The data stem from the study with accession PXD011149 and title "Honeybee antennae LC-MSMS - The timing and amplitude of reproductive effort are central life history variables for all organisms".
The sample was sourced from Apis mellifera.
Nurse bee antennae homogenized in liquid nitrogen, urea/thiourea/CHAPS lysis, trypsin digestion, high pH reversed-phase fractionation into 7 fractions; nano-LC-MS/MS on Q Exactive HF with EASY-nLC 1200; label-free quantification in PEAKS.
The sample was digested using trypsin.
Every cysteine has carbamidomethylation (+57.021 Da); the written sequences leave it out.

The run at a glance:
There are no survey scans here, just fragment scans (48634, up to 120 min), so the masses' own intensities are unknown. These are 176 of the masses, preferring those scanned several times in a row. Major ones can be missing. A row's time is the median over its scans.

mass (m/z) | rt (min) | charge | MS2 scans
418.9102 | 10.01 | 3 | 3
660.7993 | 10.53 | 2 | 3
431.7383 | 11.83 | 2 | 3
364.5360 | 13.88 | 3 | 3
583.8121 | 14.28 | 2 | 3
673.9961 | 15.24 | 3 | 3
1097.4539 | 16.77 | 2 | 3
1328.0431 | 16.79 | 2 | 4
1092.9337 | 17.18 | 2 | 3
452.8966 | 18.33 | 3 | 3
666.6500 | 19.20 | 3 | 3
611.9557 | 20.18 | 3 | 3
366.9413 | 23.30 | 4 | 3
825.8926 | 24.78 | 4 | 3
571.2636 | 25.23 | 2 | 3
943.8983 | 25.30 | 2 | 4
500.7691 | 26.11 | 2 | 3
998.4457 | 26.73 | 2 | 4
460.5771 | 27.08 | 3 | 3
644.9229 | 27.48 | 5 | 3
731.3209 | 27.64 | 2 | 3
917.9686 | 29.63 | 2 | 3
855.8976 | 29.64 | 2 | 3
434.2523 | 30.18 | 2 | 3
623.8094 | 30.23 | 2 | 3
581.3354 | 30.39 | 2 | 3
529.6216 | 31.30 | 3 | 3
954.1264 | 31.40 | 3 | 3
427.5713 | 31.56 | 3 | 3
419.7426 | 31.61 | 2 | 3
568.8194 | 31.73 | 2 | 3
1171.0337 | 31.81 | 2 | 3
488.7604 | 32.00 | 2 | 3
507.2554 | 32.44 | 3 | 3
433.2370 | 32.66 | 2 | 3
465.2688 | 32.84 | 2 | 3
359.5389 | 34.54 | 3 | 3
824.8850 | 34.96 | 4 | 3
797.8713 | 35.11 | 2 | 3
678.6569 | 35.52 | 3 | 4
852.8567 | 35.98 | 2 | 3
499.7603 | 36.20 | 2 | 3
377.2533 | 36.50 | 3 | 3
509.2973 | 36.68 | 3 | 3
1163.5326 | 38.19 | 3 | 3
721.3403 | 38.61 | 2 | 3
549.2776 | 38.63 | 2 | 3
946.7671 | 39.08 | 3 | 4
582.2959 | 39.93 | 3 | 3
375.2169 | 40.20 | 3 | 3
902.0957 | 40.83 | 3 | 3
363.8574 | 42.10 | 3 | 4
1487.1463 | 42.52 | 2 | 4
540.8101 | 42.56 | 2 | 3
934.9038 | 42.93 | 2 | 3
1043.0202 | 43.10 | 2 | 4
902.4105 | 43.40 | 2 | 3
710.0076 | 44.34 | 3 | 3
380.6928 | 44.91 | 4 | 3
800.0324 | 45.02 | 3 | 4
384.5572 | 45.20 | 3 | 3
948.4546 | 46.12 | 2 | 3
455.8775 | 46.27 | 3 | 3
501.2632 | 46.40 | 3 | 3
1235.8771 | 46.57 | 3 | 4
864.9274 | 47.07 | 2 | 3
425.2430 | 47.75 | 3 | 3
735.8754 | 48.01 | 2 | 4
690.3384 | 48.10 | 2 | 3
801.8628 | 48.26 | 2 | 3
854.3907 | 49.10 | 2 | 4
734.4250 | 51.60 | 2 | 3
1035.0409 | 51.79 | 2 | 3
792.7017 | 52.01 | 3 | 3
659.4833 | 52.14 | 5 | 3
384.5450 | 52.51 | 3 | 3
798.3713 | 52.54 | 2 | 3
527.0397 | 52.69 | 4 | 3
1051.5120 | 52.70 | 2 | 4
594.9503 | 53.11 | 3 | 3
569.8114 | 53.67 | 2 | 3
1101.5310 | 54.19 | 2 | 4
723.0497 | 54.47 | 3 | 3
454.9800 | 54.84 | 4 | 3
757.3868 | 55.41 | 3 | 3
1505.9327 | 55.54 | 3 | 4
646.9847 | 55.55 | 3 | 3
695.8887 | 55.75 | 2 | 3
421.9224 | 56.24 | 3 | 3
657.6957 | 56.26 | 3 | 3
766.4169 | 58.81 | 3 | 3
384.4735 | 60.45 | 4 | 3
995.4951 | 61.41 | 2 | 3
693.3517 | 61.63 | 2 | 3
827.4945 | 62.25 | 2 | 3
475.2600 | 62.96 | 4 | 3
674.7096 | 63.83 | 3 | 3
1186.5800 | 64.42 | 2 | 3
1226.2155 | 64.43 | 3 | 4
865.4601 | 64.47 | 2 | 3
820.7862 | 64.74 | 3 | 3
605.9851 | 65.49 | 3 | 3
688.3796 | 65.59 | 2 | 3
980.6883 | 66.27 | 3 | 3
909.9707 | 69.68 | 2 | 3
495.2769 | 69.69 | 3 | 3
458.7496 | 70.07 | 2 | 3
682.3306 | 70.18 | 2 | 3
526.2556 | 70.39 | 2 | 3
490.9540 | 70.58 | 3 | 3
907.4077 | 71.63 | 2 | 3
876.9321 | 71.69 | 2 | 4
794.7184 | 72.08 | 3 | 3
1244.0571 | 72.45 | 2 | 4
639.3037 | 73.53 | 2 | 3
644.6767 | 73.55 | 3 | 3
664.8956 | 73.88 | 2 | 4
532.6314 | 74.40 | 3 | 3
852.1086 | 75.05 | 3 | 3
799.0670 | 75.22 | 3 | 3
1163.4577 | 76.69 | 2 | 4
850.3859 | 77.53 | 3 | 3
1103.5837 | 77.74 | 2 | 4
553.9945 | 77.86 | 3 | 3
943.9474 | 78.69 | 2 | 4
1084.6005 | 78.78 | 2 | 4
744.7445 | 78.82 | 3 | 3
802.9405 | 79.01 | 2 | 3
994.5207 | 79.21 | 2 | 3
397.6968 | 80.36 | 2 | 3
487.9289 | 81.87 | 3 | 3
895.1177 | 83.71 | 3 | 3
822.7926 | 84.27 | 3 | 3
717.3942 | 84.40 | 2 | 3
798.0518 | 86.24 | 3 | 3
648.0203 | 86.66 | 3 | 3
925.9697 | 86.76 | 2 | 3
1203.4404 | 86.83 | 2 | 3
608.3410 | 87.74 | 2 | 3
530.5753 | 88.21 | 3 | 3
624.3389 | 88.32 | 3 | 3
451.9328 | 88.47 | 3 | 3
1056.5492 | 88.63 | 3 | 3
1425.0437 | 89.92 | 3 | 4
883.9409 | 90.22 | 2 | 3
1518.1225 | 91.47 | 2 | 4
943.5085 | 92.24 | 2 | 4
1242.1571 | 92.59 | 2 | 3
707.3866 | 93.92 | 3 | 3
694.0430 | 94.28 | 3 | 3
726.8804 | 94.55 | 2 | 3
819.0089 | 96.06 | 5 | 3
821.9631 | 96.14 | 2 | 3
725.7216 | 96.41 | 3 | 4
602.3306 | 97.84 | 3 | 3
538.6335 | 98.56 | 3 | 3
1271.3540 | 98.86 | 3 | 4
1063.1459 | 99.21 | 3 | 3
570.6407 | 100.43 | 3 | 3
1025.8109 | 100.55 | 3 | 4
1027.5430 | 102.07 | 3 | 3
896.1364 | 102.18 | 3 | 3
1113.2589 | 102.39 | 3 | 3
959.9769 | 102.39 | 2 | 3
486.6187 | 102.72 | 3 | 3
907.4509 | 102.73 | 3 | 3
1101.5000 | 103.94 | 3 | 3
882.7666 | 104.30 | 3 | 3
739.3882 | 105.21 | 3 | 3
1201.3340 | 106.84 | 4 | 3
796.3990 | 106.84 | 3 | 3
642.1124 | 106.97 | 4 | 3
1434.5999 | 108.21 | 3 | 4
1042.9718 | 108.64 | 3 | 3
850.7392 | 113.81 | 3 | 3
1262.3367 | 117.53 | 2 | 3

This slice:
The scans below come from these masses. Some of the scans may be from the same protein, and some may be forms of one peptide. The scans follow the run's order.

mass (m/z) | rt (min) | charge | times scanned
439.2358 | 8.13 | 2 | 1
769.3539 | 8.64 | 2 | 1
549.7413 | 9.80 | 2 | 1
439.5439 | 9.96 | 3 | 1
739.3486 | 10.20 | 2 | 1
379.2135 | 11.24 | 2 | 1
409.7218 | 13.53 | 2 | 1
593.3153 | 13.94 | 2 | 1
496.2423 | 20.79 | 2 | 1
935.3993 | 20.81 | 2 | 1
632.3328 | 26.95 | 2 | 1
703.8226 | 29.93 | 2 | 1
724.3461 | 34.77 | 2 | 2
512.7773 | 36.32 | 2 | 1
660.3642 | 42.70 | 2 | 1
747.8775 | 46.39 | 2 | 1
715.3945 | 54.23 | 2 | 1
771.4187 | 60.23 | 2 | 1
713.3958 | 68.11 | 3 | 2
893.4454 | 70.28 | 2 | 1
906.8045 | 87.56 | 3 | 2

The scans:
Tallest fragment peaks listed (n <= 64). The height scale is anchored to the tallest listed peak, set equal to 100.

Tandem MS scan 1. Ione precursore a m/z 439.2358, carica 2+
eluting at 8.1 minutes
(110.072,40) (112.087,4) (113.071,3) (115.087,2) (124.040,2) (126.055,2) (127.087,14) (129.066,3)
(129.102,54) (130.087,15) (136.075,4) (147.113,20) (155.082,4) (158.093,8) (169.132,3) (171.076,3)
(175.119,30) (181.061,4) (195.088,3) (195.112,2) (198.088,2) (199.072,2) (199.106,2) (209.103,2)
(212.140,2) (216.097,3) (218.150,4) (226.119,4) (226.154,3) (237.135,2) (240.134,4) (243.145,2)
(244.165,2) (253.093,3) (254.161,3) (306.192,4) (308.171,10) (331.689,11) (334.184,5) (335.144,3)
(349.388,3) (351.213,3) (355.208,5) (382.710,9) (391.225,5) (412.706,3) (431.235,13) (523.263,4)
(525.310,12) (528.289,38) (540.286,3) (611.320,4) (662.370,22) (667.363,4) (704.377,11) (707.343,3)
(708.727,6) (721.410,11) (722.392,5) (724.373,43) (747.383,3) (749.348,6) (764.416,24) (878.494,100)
Best candidate: SQHGLHAK
ID confidence: 95%
Fragment assignments: [(129.102, "y1-H2O"), (110.072, "immonium H"), (662.370, "y6"), (147.113, "y1"), (130.087, "y1-NH3"), (525.310, "y5"), (331.689, "y6²⁺"), (308.171, "internal HGL"), (355.208, "y3"), (218.150, "y2"), (523.263, "b5"), (216.097, "b2"), (335.144, "b3-H2O"), (199.072, "b2-NH3"), (198.088, "b2-H2O")]

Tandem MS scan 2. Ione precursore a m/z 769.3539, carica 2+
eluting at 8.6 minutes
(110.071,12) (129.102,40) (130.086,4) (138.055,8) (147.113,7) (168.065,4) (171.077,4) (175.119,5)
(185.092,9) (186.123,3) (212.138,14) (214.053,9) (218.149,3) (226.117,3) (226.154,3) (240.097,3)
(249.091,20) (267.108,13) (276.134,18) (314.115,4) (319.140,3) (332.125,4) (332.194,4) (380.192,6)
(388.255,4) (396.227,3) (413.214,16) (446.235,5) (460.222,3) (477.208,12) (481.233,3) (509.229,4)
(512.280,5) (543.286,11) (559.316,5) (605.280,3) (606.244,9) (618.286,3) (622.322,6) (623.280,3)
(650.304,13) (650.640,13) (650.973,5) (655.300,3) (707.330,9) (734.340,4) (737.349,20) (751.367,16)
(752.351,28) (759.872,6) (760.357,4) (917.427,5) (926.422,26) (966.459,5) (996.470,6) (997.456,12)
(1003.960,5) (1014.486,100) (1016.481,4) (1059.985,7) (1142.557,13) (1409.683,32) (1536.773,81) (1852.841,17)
Best candidate: TM[Oxidation]M[Oxidation]KPENDLNNAK
ID confidence: 99%
Fragment assignments: [(1014.486, "y9"), (129.102, "y1-H2O"), (249.091, "b2"), (737.349, "precursor-CH4SO²⁺"), (413.214, "internal LNNA"), (997.456, "y9-NH3"), (185.092, "b2-CH4SO"), (147.113, "y1"), (996.470, "y9-H2O"), (559.316, "y5"), (446.235, "y4"), (917.427, "y8"), (332.125, "b3-CH4SO"), (130.086, "y1-NH3"), (760.357, "precursor-H2O²⁺"), (332.194, "y3"), (460.222, "b4-CH4SO"), (218.149, "y2")]

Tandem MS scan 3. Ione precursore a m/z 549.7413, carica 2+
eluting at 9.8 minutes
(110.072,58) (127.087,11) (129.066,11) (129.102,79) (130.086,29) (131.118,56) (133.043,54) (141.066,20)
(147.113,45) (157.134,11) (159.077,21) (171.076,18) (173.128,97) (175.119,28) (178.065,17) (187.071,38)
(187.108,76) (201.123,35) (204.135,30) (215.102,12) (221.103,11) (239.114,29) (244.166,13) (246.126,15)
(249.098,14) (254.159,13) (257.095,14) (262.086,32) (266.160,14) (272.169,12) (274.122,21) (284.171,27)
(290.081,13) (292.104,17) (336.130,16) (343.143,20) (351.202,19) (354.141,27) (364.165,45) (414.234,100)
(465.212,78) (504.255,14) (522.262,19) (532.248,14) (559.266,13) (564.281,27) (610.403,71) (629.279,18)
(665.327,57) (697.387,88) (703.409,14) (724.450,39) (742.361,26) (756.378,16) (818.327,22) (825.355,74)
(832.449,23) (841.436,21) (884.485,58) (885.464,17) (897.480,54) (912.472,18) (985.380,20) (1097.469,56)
Best candidate: LCCTVTCGK
ID confidence: 99%
Fragment assignments: [(129.102, "y1-H2O"), (465.212, "y4"), (187.108, "y2-NH3"), (825.355, "y7"), (665.327, "y6"), (133.043, "immonium C(cam)"), (364.165, "y3"), (147.113, "y1"), (204.135, "y2"), (130.086, "y1-NH3"), (564.281, "y5"), (274.122, "b2"), (985.380, "y8"), (246.126, "a2")]

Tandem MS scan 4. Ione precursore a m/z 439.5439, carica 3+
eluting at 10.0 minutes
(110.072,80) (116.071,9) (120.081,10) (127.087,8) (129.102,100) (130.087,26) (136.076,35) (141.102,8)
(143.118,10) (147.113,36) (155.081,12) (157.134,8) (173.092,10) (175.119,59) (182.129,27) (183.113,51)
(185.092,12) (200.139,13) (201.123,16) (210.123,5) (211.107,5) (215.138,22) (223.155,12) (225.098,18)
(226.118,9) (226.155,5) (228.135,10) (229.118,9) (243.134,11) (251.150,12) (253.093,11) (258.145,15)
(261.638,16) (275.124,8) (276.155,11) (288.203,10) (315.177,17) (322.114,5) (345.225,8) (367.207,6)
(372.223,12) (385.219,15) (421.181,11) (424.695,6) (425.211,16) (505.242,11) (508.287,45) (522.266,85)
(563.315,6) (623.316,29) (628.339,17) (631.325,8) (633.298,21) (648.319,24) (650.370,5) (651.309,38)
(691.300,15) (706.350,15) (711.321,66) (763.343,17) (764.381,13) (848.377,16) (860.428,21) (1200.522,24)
Best candidate: VQSGPHGGYCVR
ID confidence: 75%
Fragment assignments: [(110.072, "immonium H"), (711.321, "y6"), (175.119, "y1"), (136.076, "immonium Y"), (1200.522, "y11-NH3"), (848.377, "y7"), (200.139, "a2"), (228.135, "b2"), (424.695, "y7²⁺"), (211.107, "b2-NH3"), (210.123, "b2-H2O")]

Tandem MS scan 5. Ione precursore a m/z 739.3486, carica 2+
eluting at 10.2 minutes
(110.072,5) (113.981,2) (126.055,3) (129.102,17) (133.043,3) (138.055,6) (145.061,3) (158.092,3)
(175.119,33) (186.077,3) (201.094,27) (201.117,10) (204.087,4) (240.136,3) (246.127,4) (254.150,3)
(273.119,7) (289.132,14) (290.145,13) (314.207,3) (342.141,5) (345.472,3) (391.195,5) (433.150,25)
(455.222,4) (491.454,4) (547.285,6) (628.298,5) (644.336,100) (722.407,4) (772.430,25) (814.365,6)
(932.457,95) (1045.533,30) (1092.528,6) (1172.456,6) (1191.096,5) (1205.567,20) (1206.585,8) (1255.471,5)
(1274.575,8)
Best candidate: SGQCICKPGVTDR
ID confidence: 99%
Fragment assignments: [(644.336, "y6"), (932.457, "y8"), (175.119, "y1"), (1045.533, "y9"), (772.430, "y7"), (433.150, "b4"), (1205.567, "y10"), (289.132, "internal CK"), (290.145, "y2"), (273.119, "b3"), (547.285, "y5"), (391.195, "y3"), (145.061, "b2"), (254.150, "internal PGV"), (158.092, "y1-NH3"), (133.043, "immonium C(cam)")]

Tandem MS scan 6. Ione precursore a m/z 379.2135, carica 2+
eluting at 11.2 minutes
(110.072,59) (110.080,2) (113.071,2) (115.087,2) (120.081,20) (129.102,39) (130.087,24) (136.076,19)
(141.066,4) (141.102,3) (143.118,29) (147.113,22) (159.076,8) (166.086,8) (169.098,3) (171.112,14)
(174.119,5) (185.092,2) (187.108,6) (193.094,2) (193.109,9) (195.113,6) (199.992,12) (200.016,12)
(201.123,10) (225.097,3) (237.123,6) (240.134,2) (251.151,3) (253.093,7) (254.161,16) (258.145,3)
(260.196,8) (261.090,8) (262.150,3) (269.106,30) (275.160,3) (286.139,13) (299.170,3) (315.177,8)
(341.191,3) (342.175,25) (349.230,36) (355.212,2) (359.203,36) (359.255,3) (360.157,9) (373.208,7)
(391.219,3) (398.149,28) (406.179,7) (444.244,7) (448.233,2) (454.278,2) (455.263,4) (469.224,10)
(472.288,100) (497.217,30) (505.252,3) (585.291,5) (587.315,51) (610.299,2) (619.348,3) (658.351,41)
Best candidate: VADLPSR
ID confidence: 99%
Fragment assignments: [(472.288, "y4"), (587.315, "y5"), (658.351, "y6"), (359.203, "y3"), (143.118, "a2"), (342.175, "y3-NH3"), (171.112, "b2"), (286.139, "b3"), (455.263, "y4-NH3"), (341.191, "y3-H2O"), (258.145, "a3"), (262.150, "y2"), (454.278, "y4-H2O")]

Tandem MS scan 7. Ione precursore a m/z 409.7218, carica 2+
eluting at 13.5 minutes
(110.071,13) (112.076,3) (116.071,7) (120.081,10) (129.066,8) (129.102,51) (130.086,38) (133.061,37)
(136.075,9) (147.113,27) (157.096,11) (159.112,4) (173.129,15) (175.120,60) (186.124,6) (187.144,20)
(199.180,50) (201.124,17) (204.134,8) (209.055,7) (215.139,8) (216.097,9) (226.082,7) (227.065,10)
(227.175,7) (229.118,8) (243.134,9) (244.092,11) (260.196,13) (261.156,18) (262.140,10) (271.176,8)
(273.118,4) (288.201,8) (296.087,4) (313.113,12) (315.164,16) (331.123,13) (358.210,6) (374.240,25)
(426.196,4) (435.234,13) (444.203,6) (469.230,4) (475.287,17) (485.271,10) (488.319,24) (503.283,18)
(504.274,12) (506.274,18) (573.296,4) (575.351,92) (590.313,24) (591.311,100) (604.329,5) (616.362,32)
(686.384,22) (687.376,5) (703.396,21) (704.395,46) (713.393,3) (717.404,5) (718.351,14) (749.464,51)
Best candidate: DQSLSIR
ID confidence: 75%
Fragment assignments: [(575.351, "y5"), (175.120, "y1"), (488.319, "y4"), (686.384, "y6-NH3"), (331.123, "b3"), (313.113, "b3-H2O"), (244.092, "b2"), (227.065, "b2-NH3"), (216.097, "a2"), (288.201, "y2"), (271.176, "y2-NH3"), (226.082, "b2-H2O"), (444.203, "b4"), (358.210, "y3-NH3"), (426.196, "b4-H2O")]
Probably mixed in: TTLELGGK/2 at m/z 409.73, with y1 147.113, y2 204.134, y3 261.156, y4 374.240, y5 503.283, y6 616.362

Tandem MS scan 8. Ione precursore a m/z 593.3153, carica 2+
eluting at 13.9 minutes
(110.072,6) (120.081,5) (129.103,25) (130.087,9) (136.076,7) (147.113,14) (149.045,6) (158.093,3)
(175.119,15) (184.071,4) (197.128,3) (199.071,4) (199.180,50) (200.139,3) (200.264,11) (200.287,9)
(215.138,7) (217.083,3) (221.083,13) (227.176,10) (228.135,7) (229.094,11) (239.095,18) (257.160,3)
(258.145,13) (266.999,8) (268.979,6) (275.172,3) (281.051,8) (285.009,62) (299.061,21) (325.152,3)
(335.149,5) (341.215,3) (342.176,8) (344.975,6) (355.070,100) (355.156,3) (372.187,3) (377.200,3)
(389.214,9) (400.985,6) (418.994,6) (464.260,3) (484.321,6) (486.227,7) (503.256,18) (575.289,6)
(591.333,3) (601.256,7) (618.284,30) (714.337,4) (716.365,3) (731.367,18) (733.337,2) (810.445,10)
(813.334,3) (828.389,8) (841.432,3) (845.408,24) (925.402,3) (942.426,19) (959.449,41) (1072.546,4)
Best candidate: LLNNLDNNQK
ID confidence: 99%
Fragment assignments: [(199.180, "a2"), (959.449, "y8"), (618.284, "y5"), (129.103, "y1-H2O"), (845.408, "y7"), (942.426, "y8-NH3"), (503.256, "y4"), (731.367, "y6"), (147.113, "y1"), (258.145, "y2-NH3"), (227.176, "b2"), (389.214, "y3"), (130.087, "y1-NH3"), (342.176, "internal LNN"), (828.389, "y7-NH3"), (486.227, "y4-NH3"), (601.256, "y5-NH3"), (1072.546, "y9"), (714.337, "y6-NH3"), (275.172, "y2"), (372.187, "y3-NH3"), (257.160, "y2-H2O"), (341.215, "b3")]

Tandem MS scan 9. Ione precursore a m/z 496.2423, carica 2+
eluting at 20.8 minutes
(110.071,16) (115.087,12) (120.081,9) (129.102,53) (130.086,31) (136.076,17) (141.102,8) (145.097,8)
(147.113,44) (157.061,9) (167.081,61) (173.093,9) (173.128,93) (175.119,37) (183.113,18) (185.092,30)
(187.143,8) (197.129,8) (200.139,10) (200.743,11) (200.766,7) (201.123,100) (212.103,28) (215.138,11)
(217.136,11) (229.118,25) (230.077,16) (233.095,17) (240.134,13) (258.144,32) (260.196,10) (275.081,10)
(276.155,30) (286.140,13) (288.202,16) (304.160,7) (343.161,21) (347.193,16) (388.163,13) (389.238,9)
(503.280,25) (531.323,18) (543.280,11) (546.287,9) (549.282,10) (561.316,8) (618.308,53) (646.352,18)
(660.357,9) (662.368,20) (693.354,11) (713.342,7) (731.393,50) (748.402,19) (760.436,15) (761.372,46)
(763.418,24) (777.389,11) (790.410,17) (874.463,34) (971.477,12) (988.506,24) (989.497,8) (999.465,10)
Best candidate: EMLDNIEK
ID confidence: 99%
Fragment assignments: [(618.308, "y5"), (129.102, "y1-H2O"), (731.393, "y6"), (147.113, "y1"), (258.144, "y2-H2O"), (130.086, "y1-NH3"), (276.155, "y2"), (503.280, "y4"), (343.161, "internal LDN"), (233.095, "a2"), (389.238, "y3")]
Probably mixed in: SLSDPNIDDEVKR/3 at m/z 496.58, with y1 175.119, b2 201.123, y4 531.323, y5 646.352, y6 761.372, y7 874.463, y8 988.506

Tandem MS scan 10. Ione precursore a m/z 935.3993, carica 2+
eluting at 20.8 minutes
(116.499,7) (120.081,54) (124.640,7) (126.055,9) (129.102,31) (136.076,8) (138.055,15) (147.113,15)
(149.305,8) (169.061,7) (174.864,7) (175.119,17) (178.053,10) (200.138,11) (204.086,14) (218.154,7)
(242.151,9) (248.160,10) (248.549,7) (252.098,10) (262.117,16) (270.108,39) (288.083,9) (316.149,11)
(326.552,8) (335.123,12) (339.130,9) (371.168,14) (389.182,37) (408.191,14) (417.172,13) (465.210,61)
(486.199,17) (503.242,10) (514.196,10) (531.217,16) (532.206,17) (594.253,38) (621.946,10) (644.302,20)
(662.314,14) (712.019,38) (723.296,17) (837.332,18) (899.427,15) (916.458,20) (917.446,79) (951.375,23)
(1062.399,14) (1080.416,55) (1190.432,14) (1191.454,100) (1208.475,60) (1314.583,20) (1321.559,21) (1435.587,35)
Best candidate: EGTFNIQENNEEGCTK
ID confidence: 99%
Fragment assignments: [(1191.454, "y10-NH3"), (465.210, "y4"), (1208.475, "y10"), (1080.416, "y9"), (120.081, "immonium F"), (270.108, "b3-H2O"), (594.253, "y5"), (1435.587, "y12"), (129.102, "y1-H2O"), (951.375, "y8"), (1321.559, "y11"), (644.302, "b6-H2O"), (837.332, "y7"), (723.296, "y6"), (532.206, "b5-NH3"), (262.117, "internal FN"), (531.217, "b5-H2O"), (147.113, "y1"), (408.191, "y3"), (1062.399, "y9-H2O"), (662.314, "b6"), (417.172, "b4-H2O"), (248.160, "y2"), (169.061, "b2-H2O")]

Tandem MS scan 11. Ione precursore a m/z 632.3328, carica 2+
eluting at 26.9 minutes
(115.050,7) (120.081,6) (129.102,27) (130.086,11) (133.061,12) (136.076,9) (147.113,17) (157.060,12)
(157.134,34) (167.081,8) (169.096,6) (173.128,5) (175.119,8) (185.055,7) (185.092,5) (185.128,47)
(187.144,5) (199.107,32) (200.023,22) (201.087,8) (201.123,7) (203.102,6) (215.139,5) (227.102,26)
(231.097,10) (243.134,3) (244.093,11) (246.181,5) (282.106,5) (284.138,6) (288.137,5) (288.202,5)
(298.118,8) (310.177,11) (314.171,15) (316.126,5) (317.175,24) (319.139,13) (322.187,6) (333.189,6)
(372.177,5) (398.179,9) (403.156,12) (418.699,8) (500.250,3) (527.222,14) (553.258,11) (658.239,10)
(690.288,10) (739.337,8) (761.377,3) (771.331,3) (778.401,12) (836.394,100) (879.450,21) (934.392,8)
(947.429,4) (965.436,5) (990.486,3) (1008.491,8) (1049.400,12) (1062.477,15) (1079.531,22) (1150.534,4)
Best candidate: IAAETGNFDVVK
ID confidence: 99%
Fragment assignments: [(185.128, "b2"), (157.134, "a2"), (129.102, "y1-H2O"), (1079.531, "y10"), (879.450, "y8"), (147.113, "y1"), (314.171, "internal DVV"), (319.139, "internal GNF"), (778.401, "y7"), (130.086, "y1-NH3"), (1008.491, "y9"), (120.081, "immonium F"), (246.181, "y2"), (990.486, "y9-H2O"), (761.377, "y7-NH3")]
Probably mixed in: SNPEPWNEYK/2 at m/z 632.29, with y2 310.177, y4 553.258, y5 739.337, y6 836.394, y7 965.436, y8 1062.477

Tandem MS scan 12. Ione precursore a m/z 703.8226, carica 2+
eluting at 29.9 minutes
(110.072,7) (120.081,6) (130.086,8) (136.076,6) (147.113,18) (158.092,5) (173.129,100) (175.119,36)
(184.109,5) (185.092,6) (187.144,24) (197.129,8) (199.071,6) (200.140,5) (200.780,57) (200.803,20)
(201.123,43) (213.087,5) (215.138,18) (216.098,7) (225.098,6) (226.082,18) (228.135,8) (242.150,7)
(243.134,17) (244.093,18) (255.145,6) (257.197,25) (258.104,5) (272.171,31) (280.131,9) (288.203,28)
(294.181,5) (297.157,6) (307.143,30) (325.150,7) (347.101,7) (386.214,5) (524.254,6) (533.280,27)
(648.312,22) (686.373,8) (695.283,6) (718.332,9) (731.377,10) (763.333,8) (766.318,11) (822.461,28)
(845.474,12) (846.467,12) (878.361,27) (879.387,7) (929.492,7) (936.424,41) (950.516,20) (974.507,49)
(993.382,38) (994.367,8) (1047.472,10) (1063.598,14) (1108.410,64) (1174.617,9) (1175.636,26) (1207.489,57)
Best candidate: ENVQGLACDICK
ID confidence: 85%
Fragment assignments: [(936.424, "y8"), (307.143, "y2"), (244.093, "b2"), (226.082, "b2-H2O"), (147.113, "y1"), (766.318, "y6"), (130.086, "y1-NH3"), (325.150, "b3-H2O"), (216.098, "a2"), (695.283, "y5")]
Probably mixed in: SIVDDDDDFNPR/2 at m/z 704.31, with y1 175.119, b2 201.123, y2 272.171, y3 386.214, y4 533.280, y5 648.312, y6 763.333, y7 878.361, y8 993.382, y9 1108.410, y10 1207.489

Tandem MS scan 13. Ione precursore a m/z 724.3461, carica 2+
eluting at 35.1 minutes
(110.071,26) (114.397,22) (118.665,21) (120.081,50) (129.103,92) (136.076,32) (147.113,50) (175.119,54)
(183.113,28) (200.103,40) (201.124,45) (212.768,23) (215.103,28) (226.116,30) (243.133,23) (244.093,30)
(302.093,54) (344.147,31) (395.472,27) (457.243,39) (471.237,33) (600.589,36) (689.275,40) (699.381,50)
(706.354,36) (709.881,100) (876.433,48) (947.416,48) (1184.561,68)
Best candidate: not identified

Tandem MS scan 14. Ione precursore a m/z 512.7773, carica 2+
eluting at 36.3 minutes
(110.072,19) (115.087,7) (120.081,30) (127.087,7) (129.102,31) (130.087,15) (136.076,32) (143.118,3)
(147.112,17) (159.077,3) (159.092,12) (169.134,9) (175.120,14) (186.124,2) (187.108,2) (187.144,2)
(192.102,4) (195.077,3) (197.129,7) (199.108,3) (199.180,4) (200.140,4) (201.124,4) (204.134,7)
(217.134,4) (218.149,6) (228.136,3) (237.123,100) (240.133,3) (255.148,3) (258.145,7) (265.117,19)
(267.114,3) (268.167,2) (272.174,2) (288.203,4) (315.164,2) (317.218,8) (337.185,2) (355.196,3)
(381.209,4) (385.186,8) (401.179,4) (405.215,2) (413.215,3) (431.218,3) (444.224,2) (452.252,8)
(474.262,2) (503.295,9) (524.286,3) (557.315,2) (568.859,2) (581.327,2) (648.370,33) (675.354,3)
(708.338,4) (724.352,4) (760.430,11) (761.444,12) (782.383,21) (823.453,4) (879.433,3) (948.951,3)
Best candidate: TYGTVWLGK
ID confidence: 99%
Fragment assignments: [(237.123, "a2"), (136.076, "immonium Y"), (129.102, "y1-H2O"), (265.117, "b2"), (147.112, "y1"), (130.087, "y1-NH3"), (159.092, "immonium W"), (760.430, "y7"), (503.295, "y4"), (317.218, "y3"), (204.134, "y2"), (258.145, "internal GTV"), (708.338, "b6"), (201.124, "internal TV"), (240.133, "internal GTV-H2O"), (159.077, "internal GT"), (444.224, "internal GTVW"), (187.108, "y2-NH3"), (186.124, "y2-H2O")]

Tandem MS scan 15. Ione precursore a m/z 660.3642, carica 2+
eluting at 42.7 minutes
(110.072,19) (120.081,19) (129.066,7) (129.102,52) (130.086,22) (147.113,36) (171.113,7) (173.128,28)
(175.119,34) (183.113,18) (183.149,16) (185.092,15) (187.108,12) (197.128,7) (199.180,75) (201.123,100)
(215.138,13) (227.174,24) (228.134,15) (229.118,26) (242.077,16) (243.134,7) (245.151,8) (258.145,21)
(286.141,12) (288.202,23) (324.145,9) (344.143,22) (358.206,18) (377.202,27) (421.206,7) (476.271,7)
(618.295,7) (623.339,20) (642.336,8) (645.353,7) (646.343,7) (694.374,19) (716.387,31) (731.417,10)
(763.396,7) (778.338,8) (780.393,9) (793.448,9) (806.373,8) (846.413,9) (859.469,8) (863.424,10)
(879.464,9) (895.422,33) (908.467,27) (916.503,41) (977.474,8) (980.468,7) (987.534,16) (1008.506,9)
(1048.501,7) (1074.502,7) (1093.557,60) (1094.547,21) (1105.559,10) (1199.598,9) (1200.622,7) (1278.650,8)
Best candidate: LIGQDVAFVTEK
ID confidence: 99%
Fragment assignments: [(199.180, "a2"), (1093.557, "y10"), (129.102, "y1-H2O"), (147.113, "y1"), (377.202, "y3"), (908.467, "y8"), (227.174, "b2"), (130.086, "y1-NH3"), (258.145, "y2-H2O"), (623.339, "y5"), (694.374, "y6"), (120.081, "immonium F"), (286.141, "internal DVA"), (793.448, "y7"), (476.271, "y4")]

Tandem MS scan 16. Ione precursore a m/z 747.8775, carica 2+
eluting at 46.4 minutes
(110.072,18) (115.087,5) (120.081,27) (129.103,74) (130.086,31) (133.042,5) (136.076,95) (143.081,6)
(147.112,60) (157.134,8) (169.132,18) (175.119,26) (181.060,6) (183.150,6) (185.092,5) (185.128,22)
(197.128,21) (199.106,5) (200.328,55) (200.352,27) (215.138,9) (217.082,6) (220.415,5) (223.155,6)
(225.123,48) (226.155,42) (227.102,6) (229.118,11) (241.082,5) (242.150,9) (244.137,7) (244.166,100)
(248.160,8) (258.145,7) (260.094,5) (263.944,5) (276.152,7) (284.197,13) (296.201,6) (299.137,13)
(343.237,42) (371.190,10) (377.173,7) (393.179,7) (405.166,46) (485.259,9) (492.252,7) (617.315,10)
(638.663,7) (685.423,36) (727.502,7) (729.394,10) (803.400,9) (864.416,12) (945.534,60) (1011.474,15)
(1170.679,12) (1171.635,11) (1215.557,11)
Best candidate: AAVEIFKEDVMDK
ID confidence: 99%
Fragment assignments: [(129.103, "y1-H2O"), (147.112, "y1"), (130.086, "y1-NH3"), (120.081, "immonium F"), (1011.474, "y8"), (864.416, "y7"), (371.190, "b4"), (617.315, "b11²⁺"), (242.150, "b3"), (393.179, "y3"), (492.252, "y4"), (143.081, "b2"), (115.087, "a2")]

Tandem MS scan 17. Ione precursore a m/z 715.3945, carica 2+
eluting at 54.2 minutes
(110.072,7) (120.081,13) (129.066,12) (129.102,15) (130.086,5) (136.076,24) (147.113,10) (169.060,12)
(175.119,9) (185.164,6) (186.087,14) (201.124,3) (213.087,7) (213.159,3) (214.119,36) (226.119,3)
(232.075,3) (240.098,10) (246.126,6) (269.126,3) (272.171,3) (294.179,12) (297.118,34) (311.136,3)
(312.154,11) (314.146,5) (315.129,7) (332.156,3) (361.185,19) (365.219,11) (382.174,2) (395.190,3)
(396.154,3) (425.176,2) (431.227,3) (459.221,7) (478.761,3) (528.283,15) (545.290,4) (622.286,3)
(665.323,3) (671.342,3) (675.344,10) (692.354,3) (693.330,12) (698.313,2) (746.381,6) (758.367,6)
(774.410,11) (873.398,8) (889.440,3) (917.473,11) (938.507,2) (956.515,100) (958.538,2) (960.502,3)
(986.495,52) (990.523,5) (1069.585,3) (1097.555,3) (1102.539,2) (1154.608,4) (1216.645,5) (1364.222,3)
Best candidate: VNFLPLQQEVSR
ID confidence: 99%
Fragment assignments: [(956.515, "y8"), (214.119, "b2"), (361.185, "b3"), (120.081, "immonium F"), (175.119, "y1"), (746.381, "y6"), (478.761, "y8²⁺"), (938.507, "y8-H2O")]
Probably mixed in: EGQQPDVFYAFK/2 at m/z 714.84, with y1 147.113, y2 294.179, b3 315.129, y3 365.219, y4 528.283, y7 889.440, y8 986.495

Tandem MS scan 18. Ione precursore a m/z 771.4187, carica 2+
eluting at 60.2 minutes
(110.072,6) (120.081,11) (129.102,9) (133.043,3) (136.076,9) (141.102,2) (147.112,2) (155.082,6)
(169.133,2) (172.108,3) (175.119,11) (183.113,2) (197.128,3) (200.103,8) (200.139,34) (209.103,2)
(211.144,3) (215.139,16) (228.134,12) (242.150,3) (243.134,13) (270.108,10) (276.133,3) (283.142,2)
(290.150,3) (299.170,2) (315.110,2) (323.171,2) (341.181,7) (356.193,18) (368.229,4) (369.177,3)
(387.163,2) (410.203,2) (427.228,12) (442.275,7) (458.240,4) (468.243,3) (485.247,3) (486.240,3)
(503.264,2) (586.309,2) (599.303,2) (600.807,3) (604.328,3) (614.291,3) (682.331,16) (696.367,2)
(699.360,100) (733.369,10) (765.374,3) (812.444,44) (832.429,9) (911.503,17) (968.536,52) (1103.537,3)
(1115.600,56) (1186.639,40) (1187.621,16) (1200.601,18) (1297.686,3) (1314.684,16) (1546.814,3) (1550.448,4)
Best candidate: NIQAFGVIPGCPIR
ID confidence: 98%
Fragment assignments: [(699.360, "y6"), (1115.600, "y10"), (968.536, "y9"), (812.444, "y7"), (1186.639, "y11"), (200.139, "a2"), (356.193, "b3"), (911.503, "y8"), (1314.684, "y12"), (682.331, "y6-NH3"), (228.134, "b2"), (427.228, "b4"), (175.119, "y1"), (120.081, "immonium F"), (200.103, "internal QA"), (155.082, "internal PG"), (368.229, "y3-NH3"), (242.150, "internal IQ"), (614.291, "b6-NH3"), (133.043, "immonium C(cam)"), (276.133, "internal AFG"), (211.144, "internal IP"), (172.108, "internal QA-CO"), (315.110, "internal PGC"), (410.203, "b4-NH3")]

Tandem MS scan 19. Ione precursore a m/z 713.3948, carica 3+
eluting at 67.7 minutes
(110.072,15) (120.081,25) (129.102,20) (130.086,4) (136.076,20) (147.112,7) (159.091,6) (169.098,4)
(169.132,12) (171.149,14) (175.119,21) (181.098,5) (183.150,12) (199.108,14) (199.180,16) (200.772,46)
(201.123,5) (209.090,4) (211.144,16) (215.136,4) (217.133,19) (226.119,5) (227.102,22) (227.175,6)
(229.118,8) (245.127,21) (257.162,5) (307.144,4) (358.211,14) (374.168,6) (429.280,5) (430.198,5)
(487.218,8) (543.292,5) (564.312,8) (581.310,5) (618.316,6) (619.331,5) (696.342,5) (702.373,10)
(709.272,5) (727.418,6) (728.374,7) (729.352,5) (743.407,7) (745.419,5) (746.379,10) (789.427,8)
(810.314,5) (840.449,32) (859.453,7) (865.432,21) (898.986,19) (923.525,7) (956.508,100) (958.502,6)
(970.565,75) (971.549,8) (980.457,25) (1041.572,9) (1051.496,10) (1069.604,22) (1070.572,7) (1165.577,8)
Relative to scan 17, this peptide measures about 708.39 Da heavier. The peaks in common include scan 17's y1, y6 and y8.
Best candidate: LLDPNRVNFLPLQQEVSR
ID confidence: 90%
Fragment assignments: [(956.508, "y8"), (120.081, "immonium F"), (1069.604, "y9"), (245.127, "y2-NH3"), (175.119, "y1"), (898.986, "y15²⁺"), (199.180, "a2"), (358.211, "internal FLP"), (746.379, "y6"), (859.453, "y7"), (728.374, "y6-H2O"), (227.175, "b2"), (618.316, "y5"), (729.352, "y6-NH3"), (581.310, "internal PNRVN")]

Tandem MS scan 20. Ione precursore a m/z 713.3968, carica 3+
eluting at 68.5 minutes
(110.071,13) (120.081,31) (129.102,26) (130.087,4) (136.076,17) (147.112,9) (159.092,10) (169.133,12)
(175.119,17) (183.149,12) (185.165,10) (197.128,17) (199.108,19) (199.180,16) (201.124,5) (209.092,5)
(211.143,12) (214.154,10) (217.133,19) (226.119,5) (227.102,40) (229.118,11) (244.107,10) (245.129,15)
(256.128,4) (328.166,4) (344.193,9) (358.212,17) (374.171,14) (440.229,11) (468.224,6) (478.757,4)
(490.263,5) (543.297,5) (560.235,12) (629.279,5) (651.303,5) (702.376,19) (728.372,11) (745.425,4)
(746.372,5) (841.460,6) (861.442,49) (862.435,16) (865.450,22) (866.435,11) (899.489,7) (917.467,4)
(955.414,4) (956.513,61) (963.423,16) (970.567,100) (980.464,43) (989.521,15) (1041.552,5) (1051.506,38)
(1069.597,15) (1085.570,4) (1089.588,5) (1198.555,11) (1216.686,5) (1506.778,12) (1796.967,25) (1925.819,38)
The same precursor as scan 19. The peaks in common include that scan's y1, y6 and y8.
Best candidate: LLDPNRVNFLPLQQEVSR
ID confidence: 90%
Fragment assignments: [(956.513, "y8"), (120.081, "immonium F"), (1796.967, "y15"), (175.119, "y1"), (358.212, "internal FLP"), (199.180, "a2"), (1069.597, "b9"), (728.372, "y6-H2O"), (344.193, "y3-NH3"), (841.460, "y7-H2O"), (746.372, "y6"), (1216.686, "y10"), (490.263, "y4"), (478.757, "y8²⁺")]

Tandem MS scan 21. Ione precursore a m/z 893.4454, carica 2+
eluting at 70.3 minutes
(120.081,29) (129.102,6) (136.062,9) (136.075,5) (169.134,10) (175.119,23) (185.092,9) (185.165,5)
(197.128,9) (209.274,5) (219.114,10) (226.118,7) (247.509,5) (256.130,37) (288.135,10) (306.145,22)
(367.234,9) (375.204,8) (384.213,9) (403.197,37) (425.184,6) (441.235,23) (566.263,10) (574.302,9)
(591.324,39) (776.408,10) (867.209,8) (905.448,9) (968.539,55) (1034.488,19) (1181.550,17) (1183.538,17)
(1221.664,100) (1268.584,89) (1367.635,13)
Best candidate: FASLVSFEENAPGYVR
ID confidence: 99%
Fragment assignments: [(1268.584, "y11"), (591.324, "y5"), (120.081, "immonium F"), (175.119, "y1"), (306.145, "b3"), (1034.488, "y9"), (1181.550, "y10"), (1367.635, "y12"), (219.114, "b2"), (288.135, "b3-H2O"), (776.408, "y7"), (574.302, "y5-NH3"), (905.448, "y8"), (226.118, "internal APG"), (136.075, "immonium Y")]

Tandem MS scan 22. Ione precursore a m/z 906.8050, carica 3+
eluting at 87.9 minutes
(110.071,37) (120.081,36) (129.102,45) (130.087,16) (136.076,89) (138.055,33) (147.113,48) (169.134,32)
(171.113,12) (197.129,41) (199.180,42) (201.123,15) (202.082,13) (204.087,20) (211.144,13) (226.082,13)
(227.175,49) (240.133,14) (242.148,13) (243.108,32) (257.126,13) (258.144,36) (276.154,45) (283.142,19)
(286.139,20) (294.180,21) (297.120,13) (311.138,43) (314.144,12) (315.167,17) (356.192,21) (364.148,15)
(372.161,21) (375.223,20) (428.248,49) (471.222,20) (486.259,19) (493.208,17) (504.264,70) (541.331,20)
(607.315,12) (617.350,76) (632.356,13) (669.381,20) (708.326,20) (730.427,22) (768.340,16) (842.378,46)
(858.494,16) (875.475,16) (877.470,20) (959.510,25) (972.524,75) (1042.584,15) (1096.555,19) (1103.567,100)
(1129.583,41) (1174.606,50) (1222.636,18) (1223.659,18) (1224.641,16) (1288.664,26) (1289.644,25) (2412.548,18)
Best candidate: ILSNIQTSSSTVAQNAMNQIIEVEK
ID confidence: 99%
Fragment assignments: [(1103.567, "y9"), (617.350, "y5"), (972.524, "y8"), (504.264, "y4"), (1174.606, "y10"), (428.248, "b4"), (227.175, "b2"), (147.113, "y1"), (129.102, "y1-H2O"), (276.154, "y2"), (199.180, "a2"), (258.144, "y2-H2O"), (243.108, "internal QN"), (1288.664, "y11"), (730.427, "y6"), (356.192, "internal NIQ"), (541.331, "b5"), (669.381, "b6"), (375.223, "y3"), (486.259, "y4-H2O"), (315.167, "internal LSN"), (858.494, "y7"), (130.087, "y1-NH3"), (201.123, "internal LS"), (202.082, "internal SN"), (242.148, "internal IQ"), (171.113, "internal VA"), (314.144, "internal AQN")]

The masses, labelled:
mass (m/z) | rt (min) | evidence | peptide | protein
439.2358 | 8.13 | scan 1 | SQHGLHAK | Staphylococcal nuclease domain-containing protein 1 (A0A7M7R8D2)
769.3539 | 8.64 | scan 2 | TM[Oxidation]M[Oxidation]KPENDLNNAK | Laminin subunit alpha (A0A7M7MR84)
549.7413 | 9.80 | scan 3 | LCCTVTCGK | Staphylococcal nuclease domain-containing protein 1 (A0A7M7R8D2)
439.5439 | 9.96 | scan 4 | VQSGPHGGYCVR (uncertain) | Laminin subunit alpha (A0A7M7MR84), if the peptide is right
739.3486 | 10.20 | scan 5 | SGQCICKPGVTDR | Laminin subunit alpha (A0A7M7MR84)
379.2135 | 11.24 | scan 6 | VADLPSR | Staphylococcal nuclease domain-containing protein 1 (A0A7M7R8D2)
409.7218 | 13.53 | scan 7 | DQSLSIR (uncertain) | -
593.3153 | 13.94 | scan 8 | LLNNLDNNQK | Laminin subunit alpha (A0A7M7MR84)
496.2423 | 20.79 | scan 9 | EMLDNIEK | Laminin subunit alpha (A0A7M7MR84)
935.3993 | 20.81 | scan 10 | EGTFNIQENNEEGCTK | Laminin subunit alpha (A0A7M7MR84)
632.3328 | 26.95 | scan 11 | IAAETGNFDVVK | Laminin subunit alpha (A0A7M7MR84)
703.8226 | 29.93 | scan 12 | ENVQGLACDICK | Laminin subunit alpha (A0A7M7MR84)
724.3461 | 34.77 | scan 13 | unlabelled | -
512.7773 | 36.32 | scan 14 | TYGTVWLGK | Staphylococcal nuclease domain-containing protein 1 (A0A7M7R8D2)
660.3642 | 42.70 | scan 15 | LIGQDVAFVTEK | Staphylococcal nuclease domain-containing protein 1 (A0A7M7R8D2)
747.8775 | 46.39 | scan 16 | AAVEIFKEDVMDK | Staphylococcal nuclease domain-containing protein 1 (A0A7M7R8D2)
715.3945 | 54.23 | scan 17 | VNFLPLQQEVSR | Laminin subunit alpha (A0A7M7MR84)
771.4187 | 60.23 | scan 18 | NIQAFGVIPGCPIR | Laminin subunit alpha (A0A7M7MR84)
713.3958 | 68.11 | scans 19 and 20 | LLDPNRVNFLPLQQEVSR | Laminin subunit alpha (A0A7M7MR84)
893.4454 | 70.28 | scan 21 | FASLVSFEENAPGYVR | Laminin subunit alpha (A0A7M7MR84)
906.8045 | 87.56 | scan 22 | ILSNIQTSSSTVAQNAMNQIIEVEK | Laminin subunit alpha (A0A7M7MR84)

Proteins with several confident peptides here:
- Scans 1, 3, 6, 14, 15 and 16: 6 peptides of Staphylococcal nuclease domain-containing protein 1 (LOC552259, A0A7M7R8D2). These scans cover residues 79-90, 97-105, 420-428, 470-477, 762-768 and 795-807 of its 892 residues.
- Scans 2, 5, 8, 9, 10, 11, 12, 17, 18, 19, 20, 21 and 22: 12 peptides of Laminin subunit alpha (LOC412663, A0A7M7MR84). These scans cover residues 746-758, 1525-1552, 2146-2163, 2326-2337, 2492-2504, 2519-2551, 2608-2617 and 3018-3047 of its 3665 residues. Scan 4 may belong here too.